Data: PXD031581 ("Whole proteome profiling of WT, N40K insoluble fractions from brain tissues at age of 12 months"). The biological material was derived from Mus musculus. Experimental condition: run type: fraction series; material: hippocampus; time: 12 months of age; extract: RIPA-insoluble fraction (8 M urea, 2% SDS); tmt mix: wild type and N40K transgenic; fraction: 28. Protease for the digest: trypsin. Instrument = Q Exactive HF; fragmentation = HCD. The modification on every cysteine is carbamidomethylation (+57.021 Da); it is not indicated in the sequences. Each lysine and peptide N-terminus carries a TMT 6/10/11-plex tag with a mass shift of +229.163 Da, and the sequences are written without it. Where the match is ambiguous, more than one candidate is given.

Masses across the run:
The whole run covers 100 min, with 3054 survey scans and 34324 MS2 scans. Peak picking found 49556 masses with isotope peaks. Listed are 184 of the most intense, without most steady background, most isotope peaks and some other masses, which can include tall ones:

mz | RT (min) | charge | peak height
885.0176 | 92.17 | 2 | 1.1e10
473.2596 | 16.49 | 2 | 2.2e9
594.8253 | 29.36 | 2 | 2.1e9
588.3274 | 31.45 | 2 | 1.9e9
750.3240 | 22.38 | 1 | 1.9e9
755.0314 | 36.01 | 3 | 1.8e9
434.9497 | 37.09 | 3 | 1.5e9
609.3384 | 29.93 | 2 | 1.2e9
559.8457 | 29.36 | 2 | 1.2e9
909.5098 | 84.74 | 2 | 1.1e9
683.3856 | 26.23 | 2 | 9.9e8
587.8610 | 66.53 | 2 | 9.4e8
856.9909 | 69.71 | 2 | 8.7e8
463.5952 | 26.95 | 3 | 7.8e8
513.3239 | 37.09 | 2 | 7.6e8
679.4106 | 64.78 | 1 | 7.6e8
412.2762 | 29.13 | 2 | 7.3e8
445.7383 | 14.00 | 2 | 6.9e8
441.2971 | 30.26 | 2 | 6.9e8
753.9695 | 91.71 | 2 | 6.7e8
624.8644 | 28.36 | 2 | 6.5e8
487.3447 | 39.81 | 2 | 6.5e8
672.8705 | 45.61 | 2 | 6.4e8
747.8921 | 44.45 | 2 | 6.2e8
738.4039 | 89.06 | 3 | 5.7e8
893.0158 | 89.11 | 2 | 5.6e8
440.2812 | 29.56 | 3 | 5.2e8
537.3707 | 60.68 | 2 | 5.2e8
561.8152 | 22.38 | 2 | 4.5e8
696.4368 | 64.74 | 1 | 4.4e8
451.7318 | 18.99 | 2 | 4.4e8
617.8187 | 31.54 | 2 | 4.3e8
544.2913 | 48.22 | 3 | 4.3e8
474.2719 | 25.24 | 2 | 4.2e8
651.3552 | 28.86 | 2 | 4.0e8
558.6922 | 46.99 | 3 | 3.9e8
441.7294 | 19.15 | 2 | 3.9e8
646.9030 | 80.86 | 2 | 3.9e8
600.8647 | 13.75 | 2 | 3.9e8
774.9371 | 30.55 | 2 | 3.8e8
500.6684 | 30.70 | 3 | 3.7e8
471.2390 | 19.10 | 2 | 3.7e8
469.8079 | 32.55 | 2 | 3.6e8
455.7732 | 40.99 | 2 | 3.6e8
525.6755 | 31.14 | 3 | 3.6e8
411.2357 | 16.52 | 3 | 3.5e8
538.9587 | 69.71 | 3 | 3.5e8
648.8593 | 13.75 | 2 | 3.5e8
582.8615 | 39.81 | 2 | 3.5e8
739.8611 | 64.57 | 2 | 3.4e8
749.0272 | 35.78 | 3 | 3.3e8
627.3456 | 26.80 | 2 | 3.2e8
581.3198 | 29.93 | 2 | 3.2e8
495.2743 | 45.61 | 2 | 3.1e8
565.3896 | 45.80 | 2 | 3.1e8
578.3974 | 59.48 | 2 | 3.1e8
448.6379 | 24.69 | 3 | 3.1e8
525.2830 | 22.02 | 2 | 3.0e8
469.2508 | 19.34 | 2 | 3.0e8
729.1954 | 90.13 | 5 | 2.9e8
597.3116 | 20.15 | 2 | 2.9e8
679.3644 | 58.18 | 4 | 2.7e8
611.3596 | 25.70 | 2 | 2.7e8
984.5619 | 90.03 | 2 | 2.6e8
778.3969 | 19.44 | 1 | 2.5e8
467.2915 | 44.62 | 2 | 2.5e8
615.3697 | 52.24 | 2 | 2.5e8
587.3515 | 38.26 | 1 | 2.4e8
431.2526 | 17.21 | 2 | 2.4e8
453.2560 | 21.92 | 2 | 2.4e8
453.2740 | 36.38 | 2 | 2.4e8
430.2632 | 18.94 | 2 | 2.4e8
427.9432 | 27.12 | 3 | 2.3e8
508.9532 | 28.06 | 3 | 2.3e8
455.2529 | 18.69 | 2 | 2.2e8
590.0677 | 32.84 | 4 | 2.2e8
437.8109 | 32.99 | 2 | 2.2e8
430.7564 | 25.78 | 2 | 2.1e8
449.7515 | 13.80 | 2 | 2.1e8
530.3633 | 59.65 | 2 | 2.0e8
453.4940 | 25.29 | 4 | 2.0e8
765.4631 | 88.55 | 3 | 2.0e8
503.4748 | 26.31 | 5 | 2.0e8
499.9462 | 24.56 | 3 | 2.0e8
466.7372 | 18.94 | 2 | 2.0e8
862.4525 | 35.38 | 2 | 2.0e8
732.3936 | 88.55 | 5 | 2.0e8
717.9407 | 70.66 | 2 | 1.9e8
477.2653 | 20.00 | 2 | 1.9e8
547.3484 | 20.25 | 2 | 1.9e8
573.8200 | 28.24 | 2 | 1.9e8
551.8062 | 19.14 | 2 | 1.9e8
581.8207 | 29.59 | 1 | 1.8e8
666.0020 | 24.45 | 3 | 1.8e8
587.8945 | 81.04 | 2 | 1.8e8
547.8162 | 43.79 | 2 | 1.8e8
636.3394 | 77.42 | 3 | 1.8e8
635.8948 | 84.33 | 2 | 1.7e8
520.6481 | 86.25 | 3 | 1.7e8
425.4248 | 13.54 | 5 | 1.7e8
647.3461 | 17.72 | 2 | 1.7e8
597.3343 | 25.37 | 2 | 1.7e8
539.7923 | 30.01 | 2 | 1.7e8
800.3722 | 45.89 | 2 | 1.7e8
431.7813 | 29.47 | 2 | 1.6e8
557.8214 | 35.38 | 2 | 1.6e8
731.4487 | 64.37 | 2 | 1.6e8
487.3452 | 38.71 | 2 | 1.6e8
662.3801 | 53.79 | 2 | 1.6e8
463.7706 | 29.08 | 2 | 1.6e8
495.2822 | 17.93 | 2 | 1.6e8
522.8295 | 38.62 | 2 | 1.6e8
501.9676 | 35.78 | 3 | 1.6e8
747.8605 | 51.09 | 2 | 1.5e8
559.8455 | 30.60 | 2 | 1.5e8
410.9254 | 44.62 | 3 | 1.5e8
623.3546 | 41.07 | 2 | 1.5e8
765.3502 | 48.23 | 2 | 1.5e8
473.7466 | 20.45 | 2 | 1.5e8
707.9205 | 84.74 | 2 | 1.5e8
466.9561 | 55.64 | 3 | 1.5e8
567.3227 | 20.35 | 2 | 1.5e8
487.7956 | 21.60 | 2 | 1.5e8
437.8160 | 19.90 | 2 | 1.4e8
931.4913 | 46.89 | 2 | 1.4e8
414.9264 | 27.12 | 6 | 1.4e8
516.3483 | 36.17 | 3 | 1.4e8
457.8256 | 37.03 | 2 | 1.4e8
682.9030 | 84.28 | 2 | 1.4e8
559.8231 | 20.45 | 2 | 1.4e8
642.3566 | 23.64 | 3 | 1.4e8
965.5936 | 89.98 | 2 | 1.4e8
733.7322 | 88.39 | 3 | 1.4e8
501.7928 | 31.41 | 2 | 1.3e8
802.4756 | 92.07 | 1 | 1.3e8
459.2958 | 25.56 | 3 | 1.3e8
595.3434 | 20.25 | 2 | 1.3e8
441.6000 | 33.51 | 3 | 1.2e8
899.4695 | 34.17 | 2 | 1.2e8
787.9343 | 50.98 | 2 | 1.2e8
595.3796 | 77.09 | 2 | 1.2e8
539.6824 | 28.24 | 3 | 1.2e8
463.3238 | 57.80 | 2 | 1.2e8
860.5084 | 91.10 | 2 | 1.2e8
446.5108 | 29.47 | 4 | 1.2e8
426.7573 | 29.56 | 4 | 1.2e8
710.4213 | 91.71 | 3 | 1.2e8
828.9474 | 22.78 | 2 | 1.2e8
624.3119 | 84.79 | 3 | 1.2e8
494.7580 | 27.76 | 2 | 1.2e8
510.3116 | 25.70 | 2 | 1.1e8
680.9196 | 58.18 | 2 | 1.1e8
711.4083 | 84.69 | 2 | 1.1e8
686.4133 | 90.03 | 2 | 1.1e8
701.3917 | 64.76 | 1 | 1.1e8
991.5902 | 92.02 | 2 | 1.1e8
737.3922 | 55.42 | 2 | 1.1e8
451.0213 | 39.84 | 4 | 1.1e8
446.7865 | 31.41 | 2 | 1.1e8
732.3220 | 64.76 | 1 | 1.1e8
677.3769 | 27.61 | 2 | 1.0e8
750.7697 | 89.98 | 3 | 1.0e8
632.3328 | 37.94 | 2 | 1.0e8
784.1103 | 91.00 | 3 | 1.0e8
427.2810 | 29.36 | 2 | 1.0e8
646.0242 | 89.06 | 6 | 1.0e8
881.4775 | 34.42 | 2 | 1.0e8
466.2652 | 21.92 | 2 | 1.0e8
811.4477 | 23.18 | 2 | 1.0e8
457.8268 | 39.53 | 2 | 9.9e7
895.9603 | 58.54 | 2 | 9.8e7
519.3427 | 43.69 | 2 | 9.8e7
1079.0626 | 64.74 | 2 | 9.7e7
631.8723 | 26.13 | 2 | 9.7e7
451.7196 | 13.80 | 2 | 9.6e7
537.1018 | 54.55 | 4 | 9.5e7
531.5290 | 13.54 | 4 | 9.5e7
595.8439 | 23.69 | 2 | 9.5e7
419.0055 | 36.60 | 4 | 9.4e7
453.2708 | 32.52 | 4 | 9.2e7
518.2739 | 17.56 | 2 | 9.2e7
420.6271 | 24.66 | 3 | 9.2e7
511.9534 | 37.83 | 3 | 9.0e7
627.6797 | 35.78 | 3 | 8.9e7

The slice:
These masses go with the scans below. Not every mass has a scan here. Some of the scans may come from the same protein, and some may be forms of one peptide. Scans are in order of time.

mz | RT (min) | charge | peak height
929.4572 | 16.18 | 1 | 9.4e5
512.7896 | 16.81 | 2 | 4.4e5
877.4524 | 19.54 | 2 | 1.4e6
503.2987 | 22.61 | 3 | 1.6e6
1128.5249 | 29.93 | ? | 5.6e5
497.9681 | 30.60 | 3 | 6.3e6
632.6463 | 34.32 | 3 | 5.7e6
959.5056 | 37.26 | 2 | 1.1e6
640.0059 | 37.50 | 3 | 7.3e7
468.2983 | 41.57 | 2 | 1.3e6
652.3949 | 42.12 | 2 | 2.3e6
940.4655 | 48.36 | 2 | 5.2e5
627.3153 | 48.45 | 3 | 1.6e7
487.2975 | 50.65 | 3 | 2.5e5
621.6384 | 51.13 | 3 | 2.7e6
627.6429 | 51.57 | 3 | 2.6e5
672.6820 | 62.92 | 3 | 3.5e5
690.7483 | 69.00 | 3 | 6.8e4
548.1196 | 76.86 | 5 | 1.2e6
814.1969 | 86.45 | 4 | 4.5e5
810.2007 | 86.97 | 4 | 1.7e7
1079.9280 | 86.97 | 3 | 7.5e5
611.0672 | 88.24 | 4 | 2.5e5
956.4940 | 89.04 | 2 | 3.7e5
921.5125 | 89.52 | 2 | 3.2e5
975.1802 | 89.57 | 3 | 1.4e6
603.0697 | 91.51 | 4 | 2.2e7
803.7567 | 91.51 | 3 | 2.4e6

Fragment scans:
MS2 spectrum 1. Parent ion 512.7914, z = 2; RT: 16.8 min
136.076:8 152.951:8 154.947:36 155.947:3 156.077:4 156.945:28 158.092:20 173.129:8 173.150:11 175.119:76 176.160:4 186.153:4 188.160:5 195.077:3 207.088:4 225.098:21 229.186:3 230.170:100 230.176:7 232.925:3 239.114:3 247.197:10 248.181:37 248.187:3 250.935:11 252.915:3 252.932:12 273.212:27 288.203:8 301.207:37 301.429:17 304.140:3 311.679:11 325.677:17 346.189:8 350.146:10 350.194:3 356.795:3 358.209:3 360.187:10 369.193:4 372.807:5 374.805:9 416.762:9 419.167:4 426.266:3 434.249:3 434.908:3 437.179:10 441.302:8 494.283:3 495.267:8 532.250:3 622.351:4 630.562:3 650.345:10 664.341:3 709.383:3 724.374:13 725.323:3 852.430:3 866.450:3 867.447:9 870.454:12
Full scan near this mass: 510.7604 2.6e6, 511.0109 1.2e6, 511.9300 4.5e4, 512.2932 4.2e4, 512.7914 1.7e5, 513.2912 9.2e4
Possible peptides:
* APDHSLR (prob. 0.80)
Peak identities: {"230.170": "cleaved tag", "175.119": "y1", "301.207": "b1", "273.212": "a1", "158.092": "y1-NH3", "325.677": "b4^2", "724.374": "y6", "360.187": "b5-H2O^2", "350.146": "int PDH", "437.179": "int PDHS", "650.345": "b4", "288.203": "y2", "369.193": "b5^2", "622.351": "a4", "358.209": "y3-NH3", "494.283": "y4-H2O"}

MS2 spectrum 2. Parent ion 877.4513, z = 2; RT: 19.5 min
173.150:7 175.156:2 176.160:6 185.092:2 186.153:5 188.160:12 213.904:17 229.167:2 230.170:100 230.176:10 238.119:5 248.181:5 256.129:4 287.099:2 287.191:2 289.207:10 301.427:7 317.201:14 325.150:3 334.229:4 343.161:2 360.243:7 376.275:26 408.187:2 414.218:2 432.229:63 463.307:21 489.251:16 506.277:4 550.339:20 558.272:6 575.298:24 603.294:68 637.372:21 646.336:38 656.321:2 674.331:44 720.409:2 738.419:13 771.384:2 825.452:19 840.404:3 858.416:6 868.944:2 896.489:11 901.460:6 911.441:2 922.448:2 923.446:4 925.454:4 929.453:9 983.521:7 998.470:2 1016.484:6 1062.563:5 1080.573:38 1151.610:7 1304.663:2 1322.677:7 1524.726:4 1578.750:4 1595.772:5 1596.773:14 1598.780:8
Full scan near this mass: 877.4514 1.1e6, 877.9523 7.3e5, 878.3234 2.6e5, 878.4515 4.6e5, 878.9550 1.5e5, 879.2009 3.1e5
Possible peptides:
* SDGNAPSASTSSSK (prob. 0.99)
Peak identities: {"230.170": "cleaved tag", "603.294": "b4", "432.229": "b2", "674.331": "b5", "1080.573": "y9", "646.336": "a5", "376.275": "y1", "575.298": "a4", "637.372": "y4", "463.307": "y2", "550.339": "y3", "825.452": "y6", "489.251": "b3", "317.201": "b1", "738.419": "y5", "896.489": "y7", "289.207": "a1", "929.453": "b8", "1322.677": "y12", "983.521": "y8", "1151.610": "y10", "858.416": "b7", "901.460": "a8", "1016.484": "b9", "1062.563": "y9-H2O", "238.119": "int APS-H2O", "256.129": "int APS", "840.404": "b7-H2O", "656.321": "b5-H2O", "185.092": "int PS", "868.944": "prec-NH3^2", "287.099": "int DGN", "771.384": "b6", "911.441": "b8-H2O", "720.409": "y5-H2O", "414.218": "b2-H2O", "998.470": "b9-H2O", "343.161": "int PSAS", "1304.663": "y12-H2O"}

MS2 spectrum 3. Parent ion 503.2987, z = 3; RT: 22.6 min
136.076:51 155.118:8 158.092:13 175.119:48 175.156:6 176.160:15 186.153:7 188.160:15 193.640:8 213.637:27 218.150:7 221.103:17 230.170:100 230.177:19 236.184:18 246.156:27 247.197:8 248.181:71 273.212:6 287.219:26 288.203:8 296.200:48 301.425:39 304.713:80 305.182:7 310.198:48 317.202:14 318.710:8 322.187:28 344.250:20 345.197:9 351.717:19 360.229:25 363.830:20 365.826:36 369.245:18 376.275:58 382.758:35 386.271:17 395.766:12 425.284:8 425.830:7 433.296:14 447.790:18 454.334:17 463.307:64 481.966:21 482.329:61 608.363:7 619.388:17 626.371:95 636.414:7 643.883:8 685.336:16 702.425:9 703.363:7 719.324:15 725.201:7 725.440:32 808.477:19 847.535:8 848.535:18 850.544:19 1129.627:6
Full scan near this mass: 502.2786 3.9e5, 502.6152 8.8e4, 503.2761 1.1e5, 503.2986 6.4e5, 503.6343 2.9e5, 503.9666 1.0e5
Possible peptides:
* RIHM(+15.99)VYSK (prob. 0.99)
Peak identities: {"230.170": "cleaved tag", "626.371": "y3", "463.307": "y2", "482.329": "b2-NH3", "376.275": "y1", "136.076": "imm Y", "310.198": "b3-NH3^2", "725.440": "y4", "481.966": "prec-CH4SO^3", "808.477": "y5-CH4SO", "619.388": "b3-NH3", "386.271": "b1", "318.710": "b3^2", "193.640": "b1^2", "608.363": "y3-H2O", "636.414": "b3"}

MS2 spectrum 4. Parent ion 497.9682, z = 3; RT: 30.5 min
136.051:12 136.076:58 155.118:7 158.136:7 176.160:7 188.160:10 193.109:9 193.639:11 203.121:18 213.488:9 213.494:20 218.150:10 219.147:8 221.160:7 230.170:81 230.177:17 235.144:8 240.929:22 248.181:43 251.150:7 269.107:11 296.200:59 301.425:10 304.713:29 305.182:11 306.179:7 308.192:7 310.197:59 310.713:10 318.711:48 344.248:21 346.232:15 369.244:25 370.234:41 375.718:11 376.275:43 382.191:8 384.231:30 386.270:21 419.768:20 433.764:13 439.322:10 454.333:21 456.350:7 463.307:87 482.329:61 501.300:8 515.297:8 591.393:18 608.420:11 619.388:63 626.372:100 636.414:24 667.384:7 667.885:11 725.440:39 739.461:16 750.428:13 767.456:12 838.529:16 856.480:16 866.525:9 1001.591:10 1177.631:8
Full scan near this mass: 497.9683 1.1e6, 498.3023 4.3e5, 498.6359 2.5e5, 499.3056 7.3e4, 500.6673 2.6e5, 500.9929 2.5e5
Against scan 3, the neutral mass is about 15.99 Da lighter. Recurring here: scan 3's b1, b1^2, b3, b3^2, y1, y2, y3 and y4.
Possible peptides:
* RIHMVYSK (prob. 0.99)
Peak identities: {"626.372": "y3", "463.307": "y2", "230.170": "cleaved tag", "619.388": "b3-NH3", "482.329": "b2-NH3", "310.197": "b3-NH3^2", "136.076": "imm Y", "318.711": "b3^2", "376.275": "y1", "725.440": "y4", "384.231": "b4^2", "636.414": "b3", "386.270": "b1", "856.480": "y5", "739.461": "a4", "838.529": "a5", "750.428": "b4-NH3", "433.764": "b5^2", "767.456": "b4", "608.420": "a3", "269.107": "int HM", "375.718": "b4-NH3^2", "193.639": "b1^2", "866.525": "b5", "382.191": "int IHM", "515.297": "b6^2", "251.150": "int IH"}

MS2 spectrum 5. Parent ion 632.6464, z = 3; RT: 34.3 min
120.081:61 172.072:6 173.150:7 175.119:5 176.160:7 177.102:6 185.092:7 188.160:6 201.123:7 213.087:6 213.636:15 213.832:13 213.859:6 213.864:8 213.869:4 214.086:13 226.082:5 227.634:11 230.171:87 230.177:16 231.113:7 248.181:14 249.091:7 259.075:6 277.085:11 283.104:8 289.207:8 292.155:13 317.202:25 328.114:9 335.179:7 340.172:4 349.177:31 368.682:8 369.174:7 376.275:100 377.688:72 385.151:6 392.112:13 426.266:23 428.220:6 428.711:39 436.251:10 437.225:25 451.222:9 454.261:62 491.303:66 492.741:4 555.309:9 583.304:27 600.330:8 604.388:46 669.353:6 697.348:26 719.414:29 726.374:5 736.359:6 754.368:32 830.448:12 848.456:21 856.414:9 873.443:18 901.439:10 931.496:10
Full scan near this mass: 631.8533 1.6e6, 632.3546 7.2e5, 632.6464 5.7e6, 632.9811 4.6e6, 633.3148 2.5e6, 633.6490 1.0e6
Possible peptides:
* SHENGFM(+15.99)EDLDK (prob. 0.99)
Peak identities: {"376.275": "y1", "230.171": "cleaved tag", "377.688": "b5^2", "491.303": "y2", "454.261": "b2", "120.081": "imm F", "604.388": "y3", "754.368": "b5", "349.177": "b4^2", "719.414": "y4", "583.304": "b3", "697.348": "b4", "317.202": "b1", "426.266": "a2", "848.456": "y5", "873.443": "a6", "292.155": "b3^2", "392.112": "int M(+15.99)ED", "830.448": "y5-H2O", "277.085": "int M(+15.99)E", "227.634": "b2^2", "901.439": "b6", "436.251": "b2-H2O", "931.496": "y6-CH4SO", "555.309": "a3", "451.222": "b6^2", "289.207": "a1", "368.682": "b5-H2O^2", "249.091": "int M(+15.99)E-CO", "369.174": "b5-NH3^2", "736.359": "b5-H2O", "259.075": "int M(+15.99)E-H2O", "669.353": "a4", "172.072": "int NG", "726.374": "a5", "340.172": "b4-H2O^2"}

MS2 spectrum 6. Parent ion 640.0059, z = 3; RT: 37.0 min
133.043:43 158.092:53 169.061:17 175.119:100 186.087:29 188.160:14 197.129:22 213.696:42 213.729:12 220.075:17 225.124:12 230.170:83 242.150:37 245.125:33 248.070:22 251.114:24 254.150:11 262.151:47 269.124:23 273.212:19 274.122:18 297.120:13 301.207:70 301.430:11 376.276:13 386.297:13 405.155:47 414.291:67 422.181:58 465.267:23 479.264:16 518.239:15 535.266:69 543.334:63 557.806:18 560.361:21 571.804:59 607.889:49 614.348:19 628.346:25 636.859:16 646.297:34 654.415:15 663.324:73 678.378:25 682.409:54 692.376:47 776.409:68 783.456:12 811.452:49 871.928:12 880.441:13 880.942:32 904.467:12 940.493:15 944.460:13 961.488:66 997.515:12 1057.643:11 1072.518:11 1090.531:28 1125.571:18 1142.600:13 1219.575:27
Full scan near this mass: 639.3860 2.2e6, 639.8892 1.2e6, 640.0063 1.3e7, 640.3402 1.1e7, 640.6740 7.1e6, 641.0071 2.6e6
Possible peptides:
* AIEREEGQLQLCSR (prob. 0.99)
Peak identities: {"175.119": "y1", "230.170": "cleaved tag", "663.324": "y5", "301.207": "b1", "535.266": "y4", "776.409": "y6", "414.291": "b2", "961.488": "y8", "543.334": "b3", "571.804": "b8^2", "422.181": "y3", "682.409": "b4-NH3", "158.092": "y1-NH3", "811.452": "b5-NH3", "262.151": "y2", "692.376": "b10^2", "405.155": "y3-NH3", "133.043": "imm C(cam)", "242.150": "int QL", "646.297": "y5-NH3", "245.125": "y2-NH3", "186.087": "int GQ", "1090.531": "y9", "1219.575": "y10", "628.346": "b9^2", "248.070": "int CS", "273.212": "a1", "1125.571": "b8-NH3", "274.122": "int LC", "220.075": "int CS-CO", "479.264": "b6^2", "940.493": "b6-NH3", "518.239": "y4-NH3", "386.297": "a2", "1142.600": "b8", "944.460": "y8-NH3", "997.515": "b7-NH3", "904.467": "y7", "1072.518": "y9-H2O"}

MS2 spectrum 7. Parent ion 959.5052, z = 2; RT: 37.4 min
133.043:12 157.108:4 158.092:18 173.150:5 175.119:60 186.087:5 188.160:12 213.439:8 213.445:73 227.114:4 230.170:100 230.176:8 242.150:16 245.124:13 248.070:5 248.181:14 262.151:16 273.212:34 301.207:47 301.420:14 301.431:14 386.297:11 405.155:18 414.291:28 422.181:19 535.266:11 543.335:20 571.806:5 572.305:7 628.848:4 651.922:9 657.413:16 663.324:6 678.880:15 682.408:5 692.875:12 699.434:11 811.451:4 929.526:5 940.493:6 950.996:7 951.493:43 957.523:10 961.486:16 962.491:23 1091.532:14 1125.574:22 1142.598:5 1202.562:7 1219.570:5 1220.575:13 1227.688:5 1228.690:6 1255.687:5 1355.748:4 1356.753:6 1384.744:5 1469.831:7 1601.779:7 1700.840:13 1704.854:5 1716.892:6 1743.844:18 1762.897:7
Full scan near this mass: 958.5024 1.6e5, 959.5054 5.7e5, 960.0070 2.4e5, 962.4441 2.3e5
Same neutral mass as scan 6, in a different charge state and at about the same time. Shared peaks include that scan's b8^2, y1, y2, y3, y4, y5, y8 and y10.
Possible peptides:
* AIEREEGQLQLCSR (prob. 0.99)
Peak identities: {"230.170": "cleaved tag", "175.119": "y1", "301.207": "b1", "273.212": "a1", "414.291": "b2", "1125.574": "b8-NH3", "543.335": "b3", "422.181": "y3", "158.092": "y1-NH3", "405.155": "y3-NH3", "262.151": "y2", "961.486": "y8", "242.150": "int QL", "245.124": "y2-NH3", "133.043": "imm C(cam)", "699.434": "b4", "535.266": "y4", "386.297": "a2", "957.523": "b6", "950.996": "prec-NH3^2", "940.493": "b6-NH3", "1228.690": "a9 13C", "663.324": "y5", "1227.688": "a9", "248.070": "int CS", "1142.598": "b8", "1219.570": "y10", "682.408": "b4-NH3", "929.526": "a6", "1255.687": "b9", "186.087": "int GQ", "571.806": "b8^2", "811.451": "b5-NH3", "157.108": "y1-H2O"}

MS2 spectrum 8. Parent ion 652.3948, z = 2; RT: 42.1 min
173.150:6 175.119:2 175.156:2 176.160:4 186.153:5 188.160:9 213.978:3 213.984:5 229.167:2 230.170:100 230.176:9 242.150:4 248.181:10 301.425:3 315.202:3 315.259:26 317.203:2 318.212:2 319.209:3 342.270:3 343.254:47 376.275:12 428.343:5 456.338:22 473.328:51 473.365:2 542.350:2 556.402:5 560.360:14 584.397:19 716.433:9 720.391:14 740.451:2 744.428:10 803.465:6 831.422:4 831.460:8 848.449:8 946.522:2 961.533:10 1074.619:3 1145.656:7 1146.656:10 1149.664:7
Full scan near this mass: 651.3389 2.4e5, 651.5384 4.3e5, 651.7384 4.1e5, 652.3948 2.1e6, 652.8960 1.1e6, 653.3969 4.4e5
Possible peptides:
* LLQCSPK (prob. 0.99)
Peak identities: {"230.170": "cleaved tag", "473.328": "y2", "343.254": "b1", "315.259": "a1", "456.338": "b2", "584.397": "b3", "720.391": "y4", "560.360": "y3", "376.275": "y1", "744.428": "b4", "961.533": "y6", "716.433": "a4", "831.460": "b5", "848.449": "y5", "803.465": "a5", "428.343": "a2", "556.402": "a3", "831.422": "y5-NH3", "242.150": "int LQ", "542.350": "y3-H2O"}

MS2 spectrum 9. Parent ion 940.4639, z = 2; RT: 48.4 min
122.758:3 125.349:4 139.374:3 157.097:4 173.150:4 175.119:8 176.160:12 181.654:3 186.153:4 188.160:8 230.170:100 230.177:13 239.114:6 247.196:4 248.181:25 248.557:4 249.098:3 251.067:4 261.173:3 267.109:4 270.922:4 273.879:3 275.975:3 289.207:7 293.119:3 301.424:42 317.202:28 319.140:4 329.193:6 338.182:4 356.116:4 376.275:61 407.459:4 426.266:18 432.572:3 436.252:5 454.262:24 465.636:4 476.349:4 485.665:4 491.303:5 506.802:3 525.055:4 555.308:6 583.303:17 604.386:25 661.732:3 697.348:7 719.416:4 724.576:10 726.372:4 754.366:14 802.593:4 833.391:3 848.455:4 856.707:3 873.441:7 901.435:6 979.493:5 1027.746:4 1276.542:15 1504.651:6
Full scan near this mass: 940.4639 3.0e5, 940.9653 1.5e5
Relative to scan 5, this peptide measures about 16.00 Da lighter. Shared peaks include scan 5's b4, b5, b6, y1, y2, y3, y4 and y5.
Possible peptides:
* SHENGFMEDLDK (prob. 0.99)
Peak identities: {"230.170": "cleaved tag", "376.275": "y1", "317.202": "b1", "604.386": "y3", "454.262": "b2", "426.266": "a2", "583.303": "b3", "1276.542": "b9", "754.366": "b5", "873.441": "a6", "289.207": "a1", "697.348": "b4", "555.308": "a3", "901.435": "b6", "1504.651": "b11", "239.114": "int HE-CO", "491.303": "y2", "436.252": "b2-H2O", "979.493": "y6", "848.455": "y5", "726.372": "a5", "719.416": "y4", "267.109": "int HE", "319.140": "int NGF", "249.098": "int HE-H2O"}

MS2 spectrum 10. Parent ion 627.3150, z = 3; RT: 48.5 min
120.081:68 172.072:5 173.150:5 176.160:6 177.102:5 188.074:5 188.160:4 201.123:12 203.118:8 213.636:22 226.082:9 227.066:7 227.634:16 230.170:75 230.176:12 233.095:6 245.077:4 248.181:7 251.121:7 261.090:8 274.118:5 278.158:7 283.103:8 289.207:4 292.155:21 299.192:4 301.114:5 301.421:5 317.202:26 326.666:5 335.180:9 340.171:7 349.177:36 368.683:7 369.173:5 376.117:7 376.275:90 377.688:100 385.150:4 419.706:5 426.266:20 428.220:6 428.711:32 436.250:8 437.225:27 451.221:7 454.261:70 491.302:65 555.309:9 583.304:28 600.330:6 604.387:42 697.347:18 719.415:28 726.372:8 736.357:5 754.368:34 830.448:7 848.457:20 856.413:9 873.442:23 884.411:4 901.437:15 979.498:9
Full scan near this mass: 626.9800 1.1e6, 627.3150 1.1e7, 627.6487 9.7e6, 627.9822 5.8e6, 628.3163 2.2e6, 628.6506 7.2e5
The same neutral mass as scan 9, at another charge and at about the same time. The peaks in common include scan 9's b5, b6, y1, y2, y3, y4, y5 and y6.
Possible peptides:
* SHENGFMEDLDK (prob. 0.99)
Peak identities: {"377.688": "b5^2", "376.275": "y1", "230.170": "cleaved tag", "454.261": "b2", "120.081": "imm F", "491.302": "y2", "604.387": "y3", "349.177": "b4^2", "754.368": "b5", "583.304": "b3", "719.415": "y4", "317.202": "b1", "873.442": "a6", "292.155": "b3^2", "426.266": "a2", "848.457": "y5", "697.347": "b4", "227.634": "b2^2", "901.437": "b6", "555.309": "a3", "979.498": "y6", "283.103": "int ENG-H2O", "261.090": "int ME", "436.250": "b2-H2O", "726.372": "a5", "376.117": "int MED", "830.448": "y5-H2O", "368.683": "b5-H2O^2", "451.221": "b6^2", "340.171": "b4-H2O^2", "227.066": "int ED-H2O", "233.095": "int ME-CO", "369.173": "b5-NH3^2", "172.072": "int NG", "736.357": "b5-H2O", "301.114": "int ENG", "884.411": "b6-NH3", "245.077": "int ED", "289.207": "a1"}

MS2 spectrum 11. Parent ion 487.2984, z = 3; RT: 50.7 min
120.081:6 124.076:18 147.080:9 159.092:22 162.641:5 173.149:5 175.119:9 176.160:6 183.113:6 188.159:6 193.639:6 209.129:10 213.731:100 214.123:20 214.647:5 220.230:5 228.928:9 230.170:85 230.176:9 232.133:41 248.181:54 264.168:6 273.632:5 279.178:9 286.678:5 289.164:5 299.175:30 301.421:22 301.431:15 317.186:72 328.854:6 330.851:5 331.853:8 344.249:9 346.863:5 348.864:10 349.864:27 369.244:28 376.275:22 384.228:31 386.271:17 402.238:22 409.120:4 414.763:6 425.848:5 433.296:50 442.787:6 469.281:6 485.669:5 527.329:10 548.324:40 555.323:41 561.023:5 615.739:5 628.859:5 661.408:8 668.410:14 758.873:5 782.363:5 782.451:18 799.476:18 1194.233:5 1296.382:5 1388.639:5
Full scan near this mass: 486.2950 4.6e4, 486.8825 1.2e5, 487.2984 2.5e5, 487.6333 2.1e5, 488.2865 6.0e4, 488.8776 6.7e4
Possible peptides:
* RWINIDGK (prob. 0.99)
Peak identities: {"230.170": "cleaved tag", "433.296": "y2", "555.323": "b2-NH3", "548.324": "y3", "376.275": "y1", "159.092": "imm W", "782.451": "b4-NH3", "799.476": "b4", "386.271": "b1", "668.410": "b3-NH3", "661.408": "y4", "193.639": "b1^2", "286.678": "b2^2"}

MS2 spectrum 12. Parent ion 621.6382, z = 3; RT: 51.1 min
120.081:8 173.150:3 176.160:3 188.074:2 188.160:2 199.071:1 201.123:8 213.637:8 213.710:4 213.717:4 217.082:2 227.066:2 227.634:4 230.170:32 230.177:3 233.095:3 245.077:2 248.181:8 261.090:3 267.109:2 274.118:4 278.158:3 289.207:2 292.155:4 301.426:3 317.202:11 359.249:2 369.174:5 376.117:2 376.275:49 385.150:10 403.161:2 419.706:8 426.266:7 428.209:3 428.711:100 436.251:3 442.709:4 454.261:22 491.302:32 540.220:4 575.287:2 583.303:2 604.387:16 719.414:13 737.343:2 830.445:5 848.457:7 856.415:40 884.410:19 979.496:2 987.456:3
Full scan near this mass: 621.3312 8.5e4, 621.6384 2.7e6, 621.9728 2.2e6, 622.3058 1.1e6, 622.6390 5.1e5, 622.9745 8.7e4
Relative to scan 9, this peptide measures about 17.02 Da lighter. Recurring here: that scan's b2, b3, y1, y2, y3, y4, y5 and y6. Moved by the same mass: scan 9's b5 to 737.343, b6 to 884.410.
Possible peptides:
* SHEN(-17.03)GFMEDLDK (prob. 0.75)
Peak identities: {"376.275": "y1", "856.415": "a6", "491.302": "y2", "230.170": "cleaved tag", "454.261": "b2", "884.410": "b6", "604.387": "y3", "719.414": "y4", "317.202": "b1", "120.081": "imm F", "848.457": "y5", "426.266": "a2", "830.445": "y5-H2O", "369.174": "b5^2", "442.709": "b6^2", "227.634": "b2^2", "292.155": "b3^2", "436.251": "b2-H2O", "233.095": "int ME-CO", "261.090": "int ME", "583.303": "b3", "245.077": "int ED", "359.249": "y1-NH3", "227.066": "int EN(-17.03)", "376.117": "int MED", "289.207": "a1", "737.343": "b5", "267.109": "int HE", "979.496": "y6", "217.082": "int ED-CO", "199.071": "int EN(-17.03)-CO"}

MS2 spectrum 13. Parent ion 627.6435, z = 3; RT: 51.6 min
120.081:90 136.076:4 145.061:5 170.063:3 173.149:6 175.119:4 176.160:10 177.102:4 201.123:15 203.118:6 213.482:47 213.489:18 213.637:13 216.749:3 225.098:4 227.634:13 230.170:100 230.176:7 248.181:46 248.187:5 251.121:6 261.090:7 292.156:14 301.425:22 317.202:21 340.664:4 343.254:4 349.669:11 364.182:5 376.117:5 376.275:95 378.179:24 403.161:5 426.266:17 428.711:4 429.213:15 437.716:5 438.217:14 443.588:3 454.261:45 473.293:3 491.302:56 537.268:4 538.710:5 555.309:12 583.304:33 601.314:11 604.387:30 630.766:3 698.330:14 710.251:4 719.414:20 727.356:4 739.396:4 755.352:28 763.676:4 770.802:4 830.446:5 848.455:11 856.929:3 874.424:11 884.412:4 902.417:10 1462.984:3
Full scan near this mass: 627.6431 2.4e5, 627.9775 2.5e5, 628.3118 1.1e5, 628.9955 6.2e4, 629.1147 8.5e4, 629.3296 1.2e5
Compared with scan 10, this peptide measures about 0.99 Da heavier. Shared peaks include scan 10's b2^2, b3, b3^2, y1, y2, y3, y4 and y5. Shifted by that mass, divided by the ion's charge: that scan's b4 to 698.330, b4^2 to 349.669, b5 to 755.352, b5^2 to 378.179, b6 to 902.417.
Possible peptides:
* SHEN(+0.98)GFMEDLDK (prob. 0.99)
Peak identities: {"230.170": "cleaved tag", "376.275": "y1", "120.081": "imm F", "491.302": "y2", "454.261": "b2", "583.304": "b3", "604.387": "y3", "755.352": "b5", "378.179": "b5^2", "317.202": "b1", "719.414": "y4", "426.266": "a2", "698.330": "b4", "292.156": "b3^2", "227.634": "b2^2", "555.309": "a3", "349.669": "b4^2", "874.424": "a6", "848.455": "y5", "902.417": "b6", "261.090": "int ME", "376.117": "int MED", "830.446": "y5-H2O", "727.356": "a5", "884.412": "b6-H2O", "340.664": "b4-H2O^2", "473.293": "y2-H2O"}

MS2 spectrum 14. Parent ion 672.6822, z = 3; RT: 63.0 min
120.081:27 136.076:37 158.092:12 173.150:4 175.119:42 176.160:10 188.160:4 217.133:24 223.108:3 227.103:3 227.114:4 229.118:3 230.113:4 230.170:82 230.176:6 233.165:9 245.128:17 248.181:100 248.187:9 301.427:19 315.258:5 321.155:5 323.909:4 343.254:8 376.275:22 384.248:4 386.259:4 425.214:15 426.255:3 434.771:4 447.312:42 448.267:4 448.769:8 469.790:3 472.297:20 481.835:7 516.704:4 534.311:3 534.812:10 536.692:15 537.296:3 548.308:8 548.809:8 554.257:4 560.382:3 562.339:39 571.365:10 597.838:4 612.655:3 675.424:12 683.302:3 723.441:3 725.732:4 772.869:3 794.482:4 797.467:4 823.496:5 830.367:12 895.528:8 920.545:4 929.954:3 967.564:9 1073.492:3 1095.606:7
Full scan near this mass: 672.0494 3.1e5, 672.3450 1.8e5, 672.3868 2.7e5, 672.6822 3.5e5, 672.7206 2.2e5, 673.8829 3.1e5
Possible peptides:
* IEVSREEIFEESYR via the M+1 peak (prob. 0.99)
Peak identities: {"230.170": "cleaved tag", "175.119": "y1", "136.076": "imm Y", "120.081": "imm F", "472.297": "b2", "425.214": "y3", "158.092": "y1-NH3", "830.367": "y6", "571.365": "b3", "343.254": "b1", "321.155": "y2-NH3", "315.258": "a1", "554.257": "y4", "797.467": "b5-NH3", "683.302": "y5"}

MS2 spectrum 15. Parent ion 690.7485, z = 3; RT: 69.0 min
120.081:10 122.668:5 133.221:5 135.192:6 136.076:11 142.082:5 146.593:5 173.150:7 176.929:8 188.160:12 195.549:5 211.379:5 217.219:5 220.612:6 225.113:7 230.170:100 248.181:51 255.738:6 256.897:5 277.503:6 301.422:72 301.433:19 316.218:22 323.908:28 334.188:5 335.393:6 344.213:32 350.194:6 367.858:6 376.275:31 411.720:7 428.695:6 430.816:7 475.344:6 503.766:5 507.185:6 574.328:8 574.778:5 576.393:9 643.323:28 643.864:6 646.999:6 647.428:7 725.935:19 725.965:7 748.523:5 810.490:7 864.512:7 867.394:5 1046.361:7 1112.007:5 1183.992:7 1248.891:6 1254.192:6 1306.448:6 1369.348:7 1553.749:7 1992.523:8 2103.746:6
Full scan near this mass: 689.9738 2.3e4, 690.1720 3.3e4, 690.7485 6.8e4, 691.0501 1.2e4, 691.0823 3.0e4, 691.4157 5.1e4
Possible peptides:
* NPSDKFIYATVK (prob. 0.99)
Peak identities: {"230.170": "cleaved tag", "344.213": "b1", "376.275": "y1", "643.323": "b4", "316.218": "a1", "136.076": "imm Y", "120.081": "imm F", "576.393": "y3", "574.328": "b6^2", "810.490": "y5", "647.428": "y4", "475.344": "y2"}

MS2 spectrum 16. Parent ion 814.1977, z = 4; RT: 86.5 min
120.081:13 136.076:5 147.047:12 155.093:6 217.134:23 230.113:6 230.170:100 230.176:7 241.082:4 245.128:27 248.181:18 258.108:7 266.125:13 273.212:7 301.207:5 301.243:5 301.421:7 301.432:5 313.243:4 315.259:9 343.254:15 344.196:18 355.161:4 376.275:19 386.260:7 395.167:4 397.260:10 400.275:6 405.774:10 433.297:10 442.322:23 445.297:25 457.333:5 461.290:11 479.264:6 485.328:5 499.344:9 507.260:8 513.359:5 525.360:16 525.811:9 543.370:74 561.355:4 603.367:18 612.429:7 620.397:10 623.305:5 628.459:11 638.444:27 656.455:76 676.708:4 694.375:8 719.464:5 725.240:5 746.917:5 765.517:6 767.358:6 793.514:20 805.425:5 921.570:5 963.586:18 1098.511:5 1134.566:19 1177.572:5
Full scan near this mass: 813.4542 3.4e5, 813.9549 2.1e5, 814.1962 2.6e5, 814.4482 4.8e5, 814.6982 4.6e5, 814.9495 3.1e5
Possible peptides:
* IVTIHQEPFVYVKPTM(+15.99)SDGTCK (prob. 0.90)
Peak identities: {"230.170": "cleaved tag", "656.455": "b4", "543.370": "b3", "638.444": "b4-H2O", "442.322": "b2", "793.514": "b5", "376.275": "y1", "344.196": "int PFV", "963.586": "int PFVYVK", "525.360": "b3-H2O", "343.254": "b1", "120.081": "imm F", "461.290": "b6^2", "628.459": "a4", "397.260": "b5^2", "620.397": "int YVK", "525.811": "b7^2", "315.259": "a1", "507.260": "int PFVY", "694.375": "y4", "765.517": "a5", "719.464": "int VYVK", "136.076": "imm Y", "921.570": "b6", "1177.572": "y9-CH4SO", "395.167": "int HQE", "355.161": "int QEP"}

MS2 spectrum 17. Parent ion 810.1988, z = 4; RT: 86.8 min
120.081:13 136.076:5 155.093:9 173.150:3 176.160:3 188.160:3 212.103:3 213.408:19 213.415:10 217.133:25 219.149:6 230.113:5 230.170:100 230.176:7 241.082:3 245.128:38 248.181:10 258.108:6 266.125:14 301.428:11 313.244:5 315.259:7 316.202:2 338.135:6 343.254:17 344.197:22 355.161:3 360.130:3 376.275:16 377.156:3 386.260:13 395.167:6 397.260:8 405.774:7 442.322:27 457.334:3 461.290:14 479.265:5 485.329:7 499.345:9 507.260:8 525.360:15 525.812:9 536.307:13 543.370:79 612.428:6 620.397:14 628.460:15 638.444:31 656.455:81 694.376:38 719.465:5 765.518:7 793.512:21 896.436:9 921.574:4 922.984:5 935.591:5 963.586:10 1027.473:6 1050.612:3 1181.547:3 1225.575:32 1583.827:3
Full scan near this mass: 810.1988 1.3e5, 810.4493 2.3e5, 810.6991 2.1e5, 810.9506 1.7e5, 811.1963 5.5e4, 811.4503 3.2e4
Against scan 16, this peptide measures about 16.00 Da lighter. The peaks in common include scan 16's b4, b5, b5^2, b6, b6^2, b7^2, y1 and y4.
Possible peptides:
* IVTIHQEPFVYVKPTMSDGTCK (prob. 0.99)
Peak identities: {"230.170": "cleaved tag", "656.455": "b4", "543.370": "b3", "245.128": "int PF", "694.376": "y4", "1225.575": "y9", "638.444": "b4-H2O", "442.322": "b2", "217.133": "int PF-CO", "344.197": "int PFV", "793.512": "b5", "343.254": "b1", "376.275": "y1", "525.360": "b3-H2O", "628.460": "a4", "461.290": "b6^2", "620.397": "int YVK", "266.125": "int HQ", "536.307": "y2", "120.081": "imm F", "963.586": "int PFVYVK", "896.436": "y6", "525.812": "b7^2", "397.260": "b5^2", "507.260": "int PFVY", "765.518": "a5", "315.259": "a1", "258.108": "int QE", "395.167": "int HQE", "1027.473": "y7", "136.076": "imm Y", "719.465": "int VYVK", "922.984": "y12^2", "230.113": "int QE-CO", "921.574": "b6", "457.334": "int VK", "377.156": "int HQE-H2O", "355.161": "int QEP", "1050.612": "b7"}

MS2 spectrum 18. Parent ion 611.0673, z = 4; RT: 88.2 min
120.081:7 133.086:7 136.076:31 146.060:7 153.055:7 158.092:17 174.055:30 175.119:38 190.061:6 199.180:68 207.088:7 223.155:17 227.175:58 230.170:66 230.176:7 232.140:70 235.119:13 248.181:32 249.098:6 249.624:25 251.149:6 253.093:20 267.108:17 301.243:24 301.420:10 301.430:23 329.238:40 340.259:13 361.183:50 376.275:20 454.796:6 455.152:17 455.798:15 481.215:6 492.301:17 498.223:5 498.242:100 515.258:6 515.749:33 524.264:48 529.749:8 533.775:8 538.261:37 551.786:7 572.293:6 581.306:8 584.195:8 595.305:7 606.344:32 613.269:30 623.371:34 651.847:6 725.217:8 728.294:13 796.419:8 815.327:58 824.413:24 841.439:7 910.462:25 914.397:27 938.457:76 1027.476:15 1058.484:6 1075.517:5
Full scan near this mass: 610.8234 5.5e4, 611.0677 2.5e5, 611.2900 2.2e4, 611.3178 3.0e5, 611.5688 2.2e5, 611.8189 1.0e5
Possible peptides:
* VYNW(+31.99)NHIILLVSDDHEGR (prob. 0.90)
Peak identities: {"498.242": "y4", "938.457": "b5", "232.140": "y2", "199.180": "int II-CO", "230.170": "cleaved tag", "227.175": "int II", "815.327": "y7", "361.183": "y3", "329.238": "b1", "175.119": "y1", "538.261": "b6^2", "606.344": "b3", "136.076": "imm Y", "613.269": "y5", "914.397": "y8", "249.624": "y4^2", "910.462": "a5", "824.413": "b4", "301.243": "a1", "253.093": "int DH", "267.108": "int HE", "158.092": "y1-NH3", "223.155": "int HI-CO", "492.301": "b2", "455.152": "int SDDH", "1027.476": "y9", "728.294": "y6", "340.259": "int IIL", "529.749": "b6-NH3^2", "796.419": "a4", "249.098": "int HE-H2O", "481.215": "y4-NH3", "251.149": "int HI", "1058.484": "b6-NH3", "1075.517": "b6"}

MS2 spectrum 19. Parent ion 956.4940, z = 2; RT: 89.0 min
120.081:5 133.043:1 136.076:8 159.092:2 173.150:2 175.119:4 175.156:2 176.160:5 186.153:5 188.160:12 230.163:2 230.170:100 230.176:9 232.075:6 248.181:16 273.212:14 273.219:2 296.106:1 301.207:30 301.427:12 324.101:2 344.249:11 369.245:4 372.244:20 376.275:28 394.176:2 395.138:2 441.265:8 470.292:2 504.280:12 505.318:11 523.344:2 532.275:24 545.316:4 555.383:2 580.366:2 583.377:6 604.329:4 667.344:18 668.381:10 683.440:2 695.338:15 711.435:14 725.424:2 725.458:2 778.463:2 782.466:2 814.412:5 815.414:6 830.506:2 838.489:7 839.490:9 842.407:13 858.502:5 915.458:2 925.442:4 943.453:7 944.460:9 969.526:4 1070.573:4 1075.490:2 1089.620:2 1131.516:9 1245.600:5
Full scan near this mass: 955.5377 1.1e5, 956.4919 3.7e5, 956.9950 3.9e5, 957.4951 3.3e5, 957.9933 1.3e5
Possible peptides:
* AACYFTMGLYEK (prob. 0.99)
Peak identities: {"230.170": "cleaved tag", "301.207": "b1", "376.275": "y1", "532.275": "b3", "372.244": "b2", "667.344": "a4", "695.338": "b4", "273.212": "a1", "842.407": "b5", "504.280": "a3", "344.249": "a2", "505.318": "y2", "668.381": "y3", "1131.516": "b8", "136.076": "imm Y", "943.453": "b6", "838.489": "y5", "232.075": "int AC", "120.081": "imm F", "814.412": "a5", "925.442": "b6-H2O", "1070.573": "y7", "969.526": "y6", "915.458": "a6", "324.101": "int CY", "395.138": "int ACY", "296.106": "int CY-CO", "133.043": "imm C(cam)"}

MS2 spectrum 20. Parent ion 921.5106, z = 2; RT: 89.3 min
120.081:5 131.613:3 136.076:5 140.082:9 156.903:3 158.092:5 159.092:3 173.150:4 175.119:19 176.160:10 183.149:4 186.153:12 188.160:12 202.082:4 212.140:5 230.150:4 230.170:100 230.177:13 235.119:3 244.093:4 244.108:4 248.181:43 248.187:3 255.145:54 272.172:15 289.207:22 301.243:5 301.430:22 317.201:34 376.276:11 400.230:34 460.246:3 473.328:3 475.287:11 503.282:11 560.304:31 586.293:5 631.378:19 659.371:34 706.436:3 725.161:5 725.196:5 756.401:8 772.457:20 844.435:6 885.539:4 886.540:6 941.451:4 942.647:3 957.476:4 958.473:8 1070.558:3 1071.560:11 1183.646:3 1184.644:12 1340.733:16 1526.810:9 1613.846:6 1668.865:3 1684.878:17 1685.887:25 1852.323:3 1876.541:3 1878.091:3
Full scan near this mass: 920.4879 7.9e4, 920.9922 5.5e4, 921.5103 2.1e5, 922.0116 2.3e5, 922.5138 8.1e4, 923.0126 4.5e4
Possible peptides:
* SWGVLLNSGIGEGAPR (prob. 0.99)
Peak identities: {"230.170": "cleaved tag", "255.145": "y2-NH3", "400.230": "y4", "659.371": "b4", "317.201": "b1", "560.304": "b3", "289.207": "a1", "772.457": "b5", "175.119": "y1", "631.378": "a4", "272.172": "y2", "503.282": "b2", "475.287": "a2", "756.401": "y8", "586.293": "y6", "158.092": "y1-NH3", "885.539": "b6", "202.082": "int NS", "244.093": "int GEG", "957.476": "y10", "244.108": "int WG", "159.092": "imm W", "1183.646": "y12", "1070.558": "y11"}

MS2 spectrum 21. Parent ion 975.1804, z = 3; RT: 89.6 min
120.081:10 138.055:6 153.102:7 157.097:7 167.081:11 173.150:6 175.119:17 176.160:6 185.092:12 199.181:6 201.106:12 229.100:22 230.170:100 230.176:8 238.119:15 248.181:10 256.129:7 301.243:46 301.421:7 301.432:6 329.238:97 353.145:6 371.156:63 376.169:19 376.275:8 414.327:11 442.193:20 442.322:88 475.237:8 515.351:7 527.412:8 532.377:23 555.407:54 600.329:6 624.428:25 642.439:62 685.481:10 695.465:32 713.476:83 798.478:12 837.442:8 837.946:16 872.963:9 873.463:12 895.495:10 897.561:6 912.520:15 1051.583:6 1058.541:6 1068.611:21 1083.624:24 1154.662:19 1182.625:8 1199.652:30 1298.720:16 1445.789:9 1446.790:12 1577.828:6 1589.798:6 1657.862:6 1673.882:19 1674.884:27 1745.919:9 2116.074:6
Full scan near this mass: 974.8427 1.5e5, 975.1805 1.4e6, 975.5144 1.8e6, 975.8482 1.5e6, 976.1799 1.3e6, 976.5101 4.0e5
Possible peptides: unknown

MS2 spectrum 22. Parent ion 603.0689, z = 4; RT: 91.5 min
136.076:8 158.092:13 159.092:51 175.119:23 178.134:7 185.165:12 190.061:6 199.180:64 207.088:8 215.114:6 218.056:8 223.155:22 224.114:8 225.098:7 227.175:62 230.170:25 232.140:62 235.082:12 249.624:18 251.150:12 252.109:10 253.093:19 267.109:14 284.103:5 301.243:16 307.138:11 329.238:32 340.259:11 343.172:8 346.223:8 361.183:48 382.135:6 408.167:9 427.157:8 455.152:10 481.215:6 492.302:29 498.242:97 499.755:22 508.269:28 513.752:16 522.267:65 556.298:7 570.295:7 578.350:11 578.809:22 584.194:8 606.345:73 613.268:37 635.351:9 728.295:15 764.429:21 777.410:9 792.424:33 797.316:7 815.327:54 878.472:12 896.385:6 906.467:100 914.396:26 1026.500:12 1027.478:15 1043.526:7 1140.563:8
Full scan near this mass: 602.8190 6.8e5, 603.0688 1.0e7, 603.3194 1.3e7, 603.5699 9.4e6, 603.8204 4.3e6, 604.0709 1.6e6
Relative to scan 18, the neutral mass is about 31.99 Da lighter. The peaks in common include that scan's y3, y4, y4^2, y5, y6, y7, y8 and y9. Shifted by that mass, divided by the ion's charge: scan 18's b4 to 792.424, b5 to 906.467, b6 to 1043.526, b6^2 to 522.267.
Possible peptides:
* VYNWNHIILLVSDDHEGR (prob. 0.99)
Peak identities: {"906.467": "b5", "498.242": "y4", "606.345": "b3", "522.267": "b6^2", "199.180": "int II-CO", "227.175": "int II", "232.140": "y2", "815.327": "y7", "159.092": "imm W", "361.183": "y3", "613.268": "y5", "792.424": "b4", "329.238": "b1", "492.302": "b2", "914.396": "y8", "230.170": "cleaved tag", "175.119": "y1", "578.809": "b7^2", "223.155": "int HI-CO", "764.429": "a4", "253.093": "int DH", "249.624": "y4^2", "513.752": "b6-NH3^2", "301.243": "a1", "728.295": "y6", "1027.478": "y9", "267.109": "int HE", "158.092": "y1-NH3", "1026.500": "b6-NH3", "251.150": "int HI", "878.472": "a5", "340.259": "int IIL", "578.350": "a3", "307.138": "y5^2", "252.109": "int NH", "455.152": "int SDDH", "635.351": "b8^2", "408.167": "y7^2", "224.114": "int NH-CO", "343.172": "y3-H2O", "1140.563": "y10", "136.076": "imm Y", "225.098": "int DH-CO", "797.316": "y7-H2O", "570.295": "b7-NH3^2", "1043.526": "b6", "215.114": "y2-NH3", "382.135": "int DHE", "481.215": "y4-NH3", "896.385": "y8-H2O"}

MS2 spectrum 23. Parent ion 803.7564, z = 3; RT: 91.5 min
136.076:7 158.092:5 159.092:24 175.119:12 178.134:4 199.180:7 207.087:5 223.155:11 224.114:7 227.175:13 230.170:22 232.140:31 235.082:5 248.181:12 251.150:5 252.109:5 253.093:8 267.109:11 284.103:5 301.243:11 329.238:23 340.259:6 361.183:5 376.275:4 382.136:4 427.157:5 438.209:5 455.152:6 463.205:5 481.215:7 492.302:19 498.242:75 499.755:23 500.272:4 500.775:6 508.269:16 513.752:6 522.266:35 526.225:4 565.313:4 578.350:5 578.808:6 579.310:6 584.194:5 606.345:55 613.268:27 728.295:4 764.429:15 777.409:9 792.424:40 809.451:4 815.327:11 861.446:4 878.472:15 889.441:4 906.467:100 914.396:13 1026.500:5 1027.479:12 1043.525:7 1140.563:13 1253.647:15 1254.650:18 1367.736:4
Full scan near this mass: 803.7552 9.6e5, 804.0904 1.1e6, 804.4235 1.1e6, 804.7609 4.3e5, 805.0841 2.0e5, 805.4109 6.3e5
The same neutral mass as scan 22, in a different charge state and at about the same time. The peaks in common include that scan's y3, y4, y5, y6, y7, y8, y9 and y10.
Possible peptides:
* VYNWNHIILLVSDDHEGR (prob. 0.99)
Peak identities: {"906.467": "b5", "498.242": "y4", "606.345": "b3", "792.424": "b4", "522.266": "b6^2", "232.140": "y2", "613.268": "y5", "159.092": "imm W", "329.238": "b1", "230.170": "cleaved tag", "492.302": "b2", "1254.650": "y11 13C", "878.472": "a5", "1253.647": "y11", "764.429": "a4", "227.175": "int II", "914.396": "y8", "1140.563": "y10", "175.119": "y1", "1027.479": "y9", "267.109": "int HE", "815.327": "y7", "301.243": "a1", "223.155": "int HI-CO", "253.093": "int DH", "136.076": "imm Y", "481.215": "y4-NH3", "199.180": "int II-CO", "1043.525": "b6", "224.114": "int NH-CO", "579.310": "b7^2 13C", "340.259": "int IIL", "455.152": "int SDDH", "578.808": "b7^2", "513.752": "b6-NH3^2", "251.150": "int HI", "361.183": "y3", "158.092": "y1-NH3", "578.350": "a3", "1026.500": "b6-NH3", "252.109": "int NH", "889.441": "b5-NH3", "382.136": "int DHE", "728.295": "y6"}

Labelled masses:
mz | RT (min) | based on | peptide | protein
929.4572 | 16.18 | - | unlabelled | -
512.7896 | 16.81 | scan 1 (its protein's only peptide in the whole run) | APDHSLR (uncertain) | Tbcb, if the peptide is right (rests on one peptide)
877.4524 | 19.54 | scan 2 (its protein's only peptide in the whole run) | SDGNAPSASTSSSK | Rbm15 (rests on one peptide)
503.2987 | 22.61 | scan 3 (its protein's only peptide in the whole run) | RIHM(+15.99)VYSK | Snrnp70 (rests on one peptide)
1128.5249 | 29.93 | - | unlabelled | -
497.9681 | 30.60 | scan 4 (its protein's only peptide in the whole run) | RIHMVYSK | Snrnp70 (rests on one peptide)
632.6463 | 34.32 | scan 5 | SHENGFM(+15.99)EDLDK | Grin1
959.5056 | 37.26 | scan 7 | AIEREEGQLQLCSR | Grin1
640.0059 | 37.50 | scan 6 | AIEREEGQLQLCSR | Grin1
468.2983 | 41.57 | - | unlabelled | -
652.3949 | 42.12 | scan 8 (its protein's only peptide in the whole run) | LLQCSPK | Cdk14 (rests on one peptide)
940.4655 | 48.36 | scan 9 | SHENGFMEDLDK | Grin1
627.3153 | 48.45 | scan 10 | SHENGFMEDLDK | Grin1
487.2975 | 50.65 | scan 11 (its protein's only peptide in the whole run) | RWINIDGK | Rgs9 (rests on one peptide)
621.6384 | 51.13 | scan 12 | SHEN(-17.03)GFMEDLDK (uncertain) | Grin1, if the peptide is right
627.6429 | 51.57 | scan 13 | SHEN(+0.98)GFMEDLDK | Grin1
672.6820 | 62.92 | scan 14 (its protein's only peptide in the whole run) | IEVSREEIFEESYR via the M+1 peak | Smurf1 (or a close relative) (rests on one peptide)
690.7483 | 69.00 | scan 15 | NPSDKFIYATVK | Grin1
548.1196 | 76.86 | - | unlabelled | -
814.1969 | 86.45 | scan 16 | IVTIHQEPFVYVKPTM(+15.99)SDGTCK | Grin1
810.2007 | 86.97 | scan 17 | IVTIHQEPFVYVKPTMSDGTCK | Grin1
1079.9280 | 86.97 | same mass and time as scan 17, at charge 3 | IVTIHQEPFVYVKPTMSDGTCK | Grin1
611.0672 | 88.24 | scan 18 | VYNW(+31.99)NHIILLVSDDHEGR | Grin1
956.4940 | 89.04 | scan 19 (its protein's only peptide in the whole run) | AACYFTMGLYEK | Zc3h7b (rests on one peptide)
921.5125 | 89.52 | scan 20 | SWGVLLNSGIGEGAPR | Grin1
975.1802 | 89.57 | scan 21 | unlabelled | -
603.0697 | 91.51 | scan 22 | VYNWNHIILLVSDDHEGR | Grin1
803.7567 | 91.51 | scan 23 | VYNWNHIILLVSDDHEGR | Grin1

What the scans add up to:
- Scans 5, 6, 7, 9, 10, 13, 15, 16, 17, 18, 20, 22 and 23: 6 peptides of Glutamate receptor ionotropic, NMDA 1 (Grin1, P35438). These scans cover residues 157-174, 400-421, 610-625, 674-685, 779-790 and 921-934 of its 938 residues. Scan 12 may belong here too.